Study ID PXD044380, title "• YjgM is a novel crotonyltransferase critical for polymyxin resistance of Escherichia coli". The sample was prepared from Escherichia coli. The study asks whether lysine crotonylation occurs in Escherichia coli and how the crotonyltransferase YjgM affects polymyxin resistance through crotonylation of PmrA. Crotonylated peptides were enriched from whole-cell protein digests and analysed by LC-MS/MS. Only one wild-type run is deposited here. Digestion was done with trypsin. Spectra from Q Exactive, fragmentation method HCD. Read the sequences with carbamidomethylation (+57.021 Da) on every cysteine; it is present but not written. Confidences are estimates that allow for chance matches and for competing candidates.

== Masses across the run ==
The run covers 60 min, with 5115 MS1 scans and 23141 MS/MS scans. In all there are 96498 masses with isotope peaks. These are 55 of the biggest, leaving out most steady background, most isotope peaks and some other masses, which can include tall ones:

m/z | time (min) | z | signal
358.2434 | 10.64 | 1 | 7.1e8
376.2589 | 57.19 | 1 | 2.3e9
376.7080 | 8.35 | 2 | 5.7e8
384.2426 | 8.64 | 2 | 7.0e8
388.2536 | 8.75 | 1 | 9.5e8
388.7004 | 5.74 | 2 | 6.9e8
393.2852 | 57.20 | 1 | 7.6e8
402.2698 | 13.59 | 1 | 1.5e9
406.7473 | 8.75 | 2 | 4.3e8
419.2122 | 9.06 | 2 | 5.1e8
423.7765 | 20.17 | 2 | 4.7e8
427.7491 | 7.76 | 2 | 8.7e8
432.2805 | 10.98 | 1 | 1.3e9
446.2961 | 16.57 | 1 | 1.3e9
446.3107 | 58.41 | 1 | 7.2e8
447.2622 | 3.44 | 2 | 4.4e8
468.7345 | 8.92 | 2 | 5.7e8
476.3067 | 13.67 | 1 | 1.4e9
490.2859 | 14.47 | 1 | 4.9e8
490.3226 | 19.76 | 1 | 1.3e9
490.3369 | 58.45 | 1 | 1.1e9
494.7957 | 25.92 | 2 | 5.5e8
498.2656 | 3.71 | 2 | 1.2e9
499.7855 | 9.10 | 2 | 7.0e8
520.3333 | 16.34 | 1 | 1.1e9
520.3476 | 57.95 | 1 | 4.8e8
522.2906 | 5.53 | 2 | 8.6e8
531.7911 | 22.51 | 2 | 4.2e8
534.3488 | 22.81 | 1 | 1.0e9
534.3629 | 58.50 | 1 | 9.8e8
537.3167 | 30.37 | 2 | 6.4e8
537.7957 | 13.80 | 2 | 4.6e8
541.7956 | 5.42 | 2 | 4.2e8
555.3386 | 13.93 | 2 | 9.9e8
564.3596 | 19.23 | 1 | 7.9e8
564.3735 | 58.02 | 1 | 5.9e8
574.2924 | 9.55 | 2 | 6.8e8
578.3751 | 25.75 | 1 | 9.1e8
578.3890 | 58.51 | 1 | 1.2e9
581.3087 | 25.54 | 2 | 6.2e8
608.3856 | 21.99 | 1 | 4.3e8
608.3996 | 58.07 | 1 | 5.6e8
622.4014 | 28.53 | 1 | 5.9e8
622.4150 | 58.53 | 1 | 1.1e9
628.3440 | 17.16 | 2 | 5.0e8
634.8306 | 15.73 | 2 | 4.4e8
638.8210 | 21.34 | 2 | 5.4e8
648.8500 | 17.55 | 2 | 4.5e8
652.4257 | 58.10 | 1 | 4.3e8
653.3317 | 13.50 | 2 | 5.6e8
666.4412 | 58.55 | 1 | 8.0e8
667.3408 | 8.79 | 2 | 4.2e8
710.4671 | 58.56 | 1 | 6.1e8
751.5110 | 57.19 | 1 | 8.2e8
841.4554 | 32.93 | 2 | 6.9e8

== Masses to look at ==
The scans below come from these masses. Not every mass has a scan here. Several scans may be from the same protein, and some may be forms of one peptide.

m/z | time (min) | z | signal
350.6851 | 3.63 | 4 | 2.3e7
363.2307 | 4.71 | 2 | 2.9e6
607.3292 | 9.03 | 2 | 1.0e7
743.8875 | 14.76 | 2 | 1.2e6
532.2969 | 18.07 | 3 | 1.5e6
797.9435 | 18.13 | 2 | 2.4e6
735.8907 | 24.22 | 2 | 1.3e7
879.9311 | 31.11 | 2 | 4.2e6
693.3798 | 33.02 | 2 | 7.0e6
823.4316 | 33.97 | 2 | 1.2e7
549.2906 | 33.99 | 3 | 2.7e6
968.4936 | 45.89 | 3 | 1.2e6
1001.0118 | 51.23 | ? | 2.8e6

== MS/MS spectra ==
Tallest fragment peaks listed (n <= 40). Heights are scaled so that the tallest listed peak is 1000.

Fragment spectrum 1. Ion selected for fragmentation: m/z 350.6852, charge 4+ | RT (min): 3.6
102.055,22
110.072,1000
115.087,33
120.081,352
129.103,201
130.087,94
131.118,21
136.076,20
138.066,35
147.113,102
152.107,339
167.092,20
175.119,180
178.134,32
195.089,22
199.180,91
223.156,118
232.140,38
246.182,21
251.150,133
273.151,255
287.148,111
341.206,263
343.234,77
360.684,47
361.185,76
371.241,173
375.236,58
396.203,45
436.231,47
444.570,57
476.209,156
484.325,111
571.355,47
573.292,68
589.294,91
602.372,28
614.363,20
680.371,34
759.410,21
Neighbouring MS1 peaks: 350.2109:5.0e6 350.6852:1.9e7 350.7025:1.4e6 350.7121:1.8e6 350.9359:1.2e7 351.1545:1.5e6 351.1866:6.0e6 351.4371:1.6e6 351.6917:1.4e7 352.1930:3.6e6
Interpretation: none found

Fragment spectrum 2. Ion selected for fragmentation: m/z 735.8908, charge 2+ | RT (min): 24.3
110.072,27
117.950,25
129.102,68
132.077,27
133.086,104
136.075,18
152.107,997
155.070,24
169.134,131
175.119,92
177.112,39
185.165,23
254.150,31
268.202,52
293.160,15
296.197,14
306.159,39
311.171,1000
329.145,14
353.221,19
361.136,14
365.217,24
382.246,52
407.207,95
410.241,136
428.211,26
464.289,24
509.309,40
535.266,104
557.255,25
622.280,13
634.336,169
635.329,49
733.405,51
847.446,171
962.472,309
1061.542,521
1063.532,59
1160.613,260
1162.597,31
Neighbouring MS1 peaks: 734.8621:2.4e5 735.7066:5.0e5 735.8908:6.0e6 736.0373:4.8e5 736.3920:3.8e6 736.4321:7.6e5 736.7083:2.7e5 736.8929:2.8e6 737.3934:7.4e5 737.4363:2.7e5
Interpretation: GGK[+68.0262]VVDNVVQTMR
Probability: 0.99
Assigned peaks:
ion	m/z
y1	175.119
internal-GK[+68.0262]	254.150
internal-K[+68.0262]V-CO	268.202
b3-H2O	293.160
internal-K[+68.0262]V	296.197
y2	306.159
b3	311.171
internal-VDN	329.145
internal-GK[+68.0262]V	353.221
a4	382.246
y3	407.207
b4	410.241
internal-VVDN	428.211
b5	509.309
y4	535.266
y5	634.336
y6	733.405
y7	847.446
y8	962.472
y9	1061.542
y10	1160.613

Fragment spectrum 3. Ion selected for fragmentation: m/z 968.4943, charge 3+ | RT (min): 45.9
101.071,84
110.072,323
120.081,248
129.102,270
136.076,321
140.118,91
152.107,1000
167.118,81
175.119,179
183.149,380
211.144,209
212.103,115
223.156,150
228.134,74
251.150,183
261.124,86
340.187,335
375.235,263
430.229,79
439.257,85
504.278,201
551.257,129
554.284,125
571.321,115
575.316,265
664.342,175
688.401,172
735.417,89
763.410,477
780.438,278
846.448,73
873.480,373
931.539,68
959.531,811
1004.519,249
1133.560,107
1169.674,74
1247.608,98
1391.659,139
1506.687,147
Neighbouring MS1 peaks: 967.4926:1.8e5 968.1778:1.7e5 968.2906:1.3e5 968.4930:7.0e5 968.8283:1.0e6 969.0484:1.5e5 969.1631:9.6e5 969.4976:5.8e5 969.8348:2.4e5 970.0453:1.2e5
Interpretation: HIAGGDLVK[+68.0262]PIEVDGSNEMGQLAESLR
Probability: 0.99
Assigned peaks:
ion	m/z
imm. Q	101.071
imm. H	110.072
y1	175.119
internal-PI-CO	183.149
internal-PI	211.144
a2	223.156
b2	251.150
internal-PIE	340.187
y3	375.235
internal-PIEV	439.257
y4	504.278
b6	551.257
internal-PIEVD	554.284
y5	575.316
b7	664.342
y6	688.401
a8	735.417
b8	763.410
y8	873.480
a9	931.539
b9	959.531
y9	1004.519
y10	1133.560
b11	1169.674
y11	1247.608
y13	1391.659
y14	1506.687

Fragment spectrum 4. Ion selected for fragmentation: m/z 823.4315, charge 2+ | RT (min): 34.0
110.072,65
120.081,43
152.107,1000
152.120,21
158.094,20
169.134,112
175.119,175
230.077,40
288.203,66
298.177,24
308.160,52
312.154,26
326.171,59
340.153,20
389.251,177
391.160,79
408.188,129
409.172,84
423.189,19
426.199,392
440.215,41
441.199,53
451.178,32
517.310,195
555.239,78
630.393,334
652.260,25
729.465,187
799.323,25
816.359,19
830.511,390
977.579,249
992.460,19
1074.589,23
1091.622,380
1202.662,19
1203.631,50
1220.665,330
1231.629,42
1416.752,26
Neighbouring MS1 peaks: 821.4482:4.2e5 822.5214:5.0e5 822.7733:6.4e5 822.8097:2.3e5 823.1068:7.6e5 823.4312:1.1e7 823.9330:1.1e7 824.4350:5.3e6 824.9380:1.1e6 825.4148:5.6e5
Interpretation: NDK[+68.0262]ENFTVLQTIR
Probability: 0.99
Assigned peaks:
ion	m/z
imm. F	120.081
y1-NH3	158.094
y1	175.119
b2	230.077
y2	288.203
internal-K[+68.0262]E-CO	298.177
internal-K[+68.0262]E-H2O	308.160
internal-DK[+68.0262]	312.154
internal-K[+68.0262]E	326.171
y3	389.251
internal-ENF	391.160
b3-H2O	408.188
b3-NH3	409.172
internal-DK[+68.0262]E-H2O	423.189
b3	426.199
internal-K[+68.0262]EN	440.215
internal-DK[+68.0262]E	441.199
y4	517.310
b4	555.239
y5	630.393
b5-NH3	652.260
y6	729.465
b6-NH3	799.323
b6	816.359
y7	830.511
y8	977.579
y9-NH3	1074.589
y9	1091.622
y10-H2O	1202.662
y10-NH3	1203.631
y10	1220.665

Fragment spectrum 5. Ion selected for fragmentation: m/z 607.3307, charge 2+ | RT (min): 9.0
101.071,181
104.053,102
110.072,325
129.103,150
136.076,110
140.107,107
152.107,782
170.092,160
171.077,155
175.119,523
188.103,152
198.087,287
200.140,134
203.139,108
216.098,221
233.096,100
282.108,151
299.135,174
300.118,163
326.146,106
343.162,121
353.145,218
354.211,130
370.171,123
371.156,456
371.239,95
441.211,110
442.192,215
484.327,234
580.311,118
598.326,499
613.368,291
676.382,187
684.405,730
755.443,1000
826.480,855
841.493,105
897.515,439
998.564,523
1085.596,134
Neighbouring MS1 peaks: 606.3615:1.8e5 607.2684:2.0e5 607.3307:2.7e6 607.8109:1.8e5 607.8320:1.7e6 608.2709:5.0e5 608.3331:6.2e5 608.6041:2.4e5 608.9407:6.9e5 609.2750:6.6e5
Interpretation: QSTAAAAEIK[+68.0262]R
Probability: 0.99
Assigned peaks:
ion	m/z
a1	101.071
y1	175.119
a2	188.103
b2-H2O	198.087
b2	216.098
b3-H2O	299.135
b3-NH3	300.118
internal-AAAE	343.162
y2-NH3	354.211
b4-H2O	370.171
b4-NH3	371.156
y2	371.239
b5-H2O	441.211
b5-NH3	442.192
y3	484.327
precursor-H2O++	598.326
y4	613.368
y5	684.405
y6	755.443
y7	826.480
y8	897.515
y9	998.564
y10	1085.596

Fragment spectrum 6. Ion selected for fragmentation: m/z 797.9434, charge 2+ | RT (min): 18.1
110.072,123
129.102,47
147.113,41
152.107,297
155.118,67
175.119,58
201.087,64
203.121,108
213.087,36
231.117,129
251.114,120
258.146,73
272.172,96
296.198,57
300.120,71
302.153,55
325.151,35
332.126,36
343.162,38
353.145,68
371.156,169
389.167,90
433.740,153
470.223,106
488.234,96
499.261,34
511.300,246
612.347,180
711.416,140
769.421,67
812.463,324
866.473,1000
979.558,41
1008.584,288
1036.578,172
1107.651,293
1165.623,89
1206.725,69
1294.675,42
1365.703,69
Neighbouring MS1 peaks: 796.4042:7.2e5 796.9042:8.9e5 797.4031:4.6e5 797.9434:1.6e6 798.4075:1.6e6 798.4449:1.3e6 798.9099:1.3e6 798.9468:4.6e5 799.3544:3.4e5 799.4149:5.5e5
Interpretation: ETSAVVK[+68.0262]TVTPAAPR
Probability: 0.99
Assigned peaks:
ion	m/z
y1	175.119
b2-H2O	213.087
internal-SAV	258.146
y2	272.172
internal-VK[+68.0262]	296.198
b3-H2O	300.120
b4-H2O	371.156
b4	389.167
b5-H2O	470.223
b5	488.234
y5	511.300
y6	612.347
y7	711.416
y8	812.463
y9	1008.584
y10	1107.651
y11	1206.725

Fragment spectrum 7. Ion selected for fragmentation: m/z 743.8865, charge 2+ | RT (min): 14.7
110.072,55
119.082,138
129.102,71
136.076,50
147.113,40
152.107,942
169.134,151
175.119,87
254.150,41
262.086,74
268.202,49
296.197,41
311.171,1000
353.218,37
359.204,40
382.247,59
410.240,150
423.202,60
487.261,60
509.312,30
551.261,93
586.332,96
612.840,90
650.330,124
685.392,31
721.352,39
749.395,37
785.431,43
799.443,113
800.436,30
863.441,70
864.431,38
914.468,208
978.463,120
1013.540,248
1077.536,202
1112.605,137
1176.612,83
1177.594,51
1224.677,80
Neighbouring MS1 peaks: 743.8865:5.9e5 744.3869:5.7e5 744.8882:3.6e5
Relative to scan 2, the neutral mass is about 15.99 Da heavier. Shared peaks include scan 2's b3, b4, b5 and y1. Shifted by that mass: that scan's y3 to 423.202, y4 to 551.261, y5 to 650.330, y6 to 749.395, y7 to 863.441.
Interpretation: GGK[+68.0262]VVDNVVQTM[+15.9949]R
Probability: 0.99
Assigned peaks:
ion	m/z
y1	175.119
internal-GK[+68.0262]	254.150
internal-K[+68.0262]V-CO	268.202
internal-K[+68.0262]V	296.197
b3	311.171
internal-GK[+68.0262]V	353.218
y3-CH4SO	359.204
a4	382.247
b4	410.240
y3	423.202
y4-CH4SO	487.261
b5	509.312
y4	551.261
y5-CH4SO	586.332
y5	650.330
b7-NH3	721.352
y6	749.395
y7-CH4SO	799.443
y7	863.441
y8-CH4SO	914.468
y8	978.463
y9-CH4SO	1013.540
y9	1077.536
y10-CH4SO	1112.605
y10	1176.612

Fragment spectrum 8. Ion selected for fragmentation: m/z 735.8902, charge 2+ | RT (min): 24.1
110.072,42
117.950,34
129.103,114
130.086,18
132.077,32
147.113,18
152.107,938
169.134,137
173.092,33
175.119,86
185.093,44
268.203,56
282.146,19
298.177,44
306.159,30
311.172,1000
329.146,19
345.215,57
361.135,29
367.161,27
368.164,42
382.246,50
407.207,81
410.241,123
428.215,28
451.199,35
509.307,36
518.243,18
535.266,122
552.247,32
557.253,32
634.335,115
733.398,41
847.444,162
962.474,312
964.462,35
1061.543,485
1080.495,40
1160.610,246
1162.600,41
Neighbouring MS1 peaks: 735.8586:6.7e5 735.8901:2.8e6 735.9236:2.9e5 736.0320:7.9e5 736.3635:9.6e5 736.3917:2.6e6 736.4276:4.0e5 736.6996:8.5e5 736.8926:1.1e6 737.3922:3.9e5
Same precursor as scan 2 and at about the same time. The peaks in common include scan 2's y3, y4, y5, y6, y7, y8, y9 and y10.
Interpretation: GGK[+68.0262]VVDNVVQTMR
Probability: 0.99
Assigned peaks:
ion	m/z
y1	175.119
y2	306.159
b3	311.172
internal-VDN	329.146
a4	382.246
y3	407.207
b4	410.241
internal-VVDN	428.215
b5	509.307
y4-NH3	518.243
y4	535.266
y5	634.335
y6	733.398
y7	847.444
y8	962.474
y9	1061.543
y10	1160.610

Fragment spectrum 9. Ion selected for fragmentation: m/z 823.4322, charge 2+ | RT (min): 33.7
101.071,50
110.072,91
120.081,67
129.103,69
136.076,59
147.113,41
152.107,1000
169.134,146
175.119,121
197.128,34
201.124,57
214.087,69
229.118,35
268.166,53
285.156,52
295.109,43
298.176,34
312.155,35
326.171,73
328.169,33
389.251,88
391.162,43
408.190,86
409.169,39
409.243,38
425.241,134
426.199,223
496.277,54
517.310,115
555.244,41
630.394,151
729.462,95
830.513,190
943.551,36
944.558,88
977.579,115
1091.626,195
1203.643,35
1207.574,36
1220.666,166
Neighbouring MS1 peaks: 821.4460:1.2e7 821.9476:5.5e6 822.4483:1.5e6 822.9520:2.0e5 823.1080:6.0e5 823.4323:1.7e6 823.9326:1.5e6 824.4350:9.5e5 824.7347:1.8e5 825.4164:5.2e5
The same precursor as scan 4 and at about the same time. The peaks in common include that scan's y3, y4, y5, y6, y7, y8, y9 and y10.
Interpretation: NDK[+68.0262]ENFTVLQTIR
Probability: 0.99
Assigned peaks:
ion	m/z
imm. Q	101.071
imm. F	120.081
y1	175.119
internal-TV	201.124
internal-K[+68.0262]E-CO	298.176
internal-DK[+68.0262]	312.155
internal-K[+68.0262]E	326.171
y3	389.251
internal-ENF	391.162
b3-H2O	408.190
b3-NH3	409.169
b3	426.199
y4	517.310
b4	555.244
y5	630.394
y6	729.462
y7	830.513
y8	977.579
y9	1091.626
y10-NH3	1203.643
y10	1220.666

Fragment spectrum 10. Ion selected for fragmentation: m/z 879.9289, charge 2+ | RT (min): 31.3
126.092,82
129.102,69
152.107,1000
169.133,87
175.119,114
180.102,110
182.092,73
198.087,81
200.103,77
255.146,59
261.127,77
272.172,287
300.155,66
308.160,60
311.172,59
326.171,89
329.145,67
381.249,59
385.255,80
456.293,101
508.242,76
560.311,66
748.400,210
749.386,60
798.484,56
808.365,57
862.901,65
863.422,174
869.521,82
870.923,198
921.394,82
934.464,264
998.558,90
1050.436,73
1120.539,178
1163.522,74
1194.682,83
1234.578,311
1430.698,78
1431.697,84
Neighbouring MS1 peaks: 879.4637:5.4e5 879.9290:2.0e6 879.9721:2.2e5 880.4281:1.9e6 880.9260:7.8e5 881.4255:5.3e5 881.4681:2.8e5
Interpretation: QAEK[+68.0262]NWADYEALPR
Probability: 0.99
Assigned peaks:
ion	m/z
y1	175.119
b2-H2O	182.092
b2	200.103
y2-NH3	255.146
y2	272.172
internal-EK[+68.0262]-H2O	308.160
internal-K[+68.0262]N	311.172
internal-EK[+68.0262]	326.171
b3	329.145
y3	385.255
y4	456.293
b4-NH3	508.242
y6	748.400
b6-NH3	808.365
y7	863.422
precursor-H2O++	870.923
y8	934.464
y9	1120.539
y10	1234.578
y11	1430.698
y11 isotope	1431.697

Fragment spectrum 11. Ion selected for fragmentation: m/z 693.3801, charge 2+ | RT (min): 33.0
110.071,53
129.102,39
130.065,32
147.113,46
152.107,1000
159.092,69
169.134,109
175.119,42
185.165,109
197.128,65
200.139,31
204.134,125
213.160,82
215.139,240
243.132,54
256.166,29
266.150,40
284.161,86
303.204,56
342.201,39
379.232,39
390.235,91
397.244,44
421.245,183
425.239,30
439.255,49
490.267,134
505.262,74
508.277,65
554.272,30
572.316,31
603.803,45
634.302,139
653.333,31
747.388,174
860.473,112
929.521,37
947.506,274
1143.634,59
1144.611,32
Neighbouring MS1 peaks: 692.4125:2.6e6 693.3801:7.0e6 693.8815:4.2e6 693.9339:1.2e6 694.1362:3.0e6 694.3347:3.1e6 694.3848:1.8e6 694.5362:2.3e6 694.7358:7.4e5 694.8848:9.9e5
Interpretation: EIK[+68.0262]SLIEDSVGK
Probability: 0.99
Assigned peaks:
ion	m/z
y1-H2O	129.102
y1	147.113
y2	204.134
a2	215.139
b2	243.132
internal-K[+68.0262]S-CO	256.166
internal-K[+68.0262]S-H2O	266.150
internal-K[+68.0262]S	284.161
y3	303.204
internal-IK[+68.0262]S-H2O	379.232
y4	390.235
internal-IK[+68.0262]S	397.244
b3-H2O	421.245
b3	439.255
y5	505.262
b4-H2O	508.277
y10++	572.316
y6	634.302
y7	747.388
y8	860.473
y9	947.506
y10	1143.634

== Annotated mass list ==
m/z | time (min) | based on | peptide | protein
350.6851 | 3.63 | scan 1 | unassigned | -
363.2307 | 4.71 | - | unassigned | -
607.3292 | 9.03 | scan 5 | QSTAAAAEIK[+68.0262]R | tsr
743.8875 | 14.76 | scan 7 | GGK[+68.0262]VVDNVVQTM[+15.9949]R | tsr
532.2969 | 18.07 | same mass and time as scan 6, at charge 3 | ETSAVVK[+68.0262]TVTPAAPR | tsr
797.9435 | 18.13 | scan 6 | ETSAVVK[+68.0262]TVTPAAPR | tsr
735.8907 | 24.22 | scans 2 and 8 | GGK[+68.0262]VVDNVVQTMR | tsr
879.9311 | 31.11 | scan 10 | QAEK[+68.0262]NWADYEALPR | tsr
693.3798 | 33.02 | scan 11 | EIK[+68.0262]SLIEDSVGK | tsr
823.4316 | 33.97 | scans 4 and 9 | NDK[+68.0262]ENFTVLQTIR | tsr
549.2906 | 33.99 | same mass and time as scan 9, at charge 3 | NDK[+68.0262]ENFTVLQTIR | tsr
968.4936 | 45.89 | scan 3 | HIAGGDLVK[+68.0262]PIEVDGSNEMGQLAESLR | tsr
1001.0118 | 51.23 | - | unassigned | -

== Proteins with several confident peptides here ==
- Scans 2, 3, 4, 5, 6, 7, 8, 9, 10 and 11: 7 peptides of Methyl-accepting chemotaxis protein I (tsr, P02942). These scans cover residues 35-47, 100-113, 117-127, 231-257, 340-352, 416-427 and 523-537 of its 551 residues.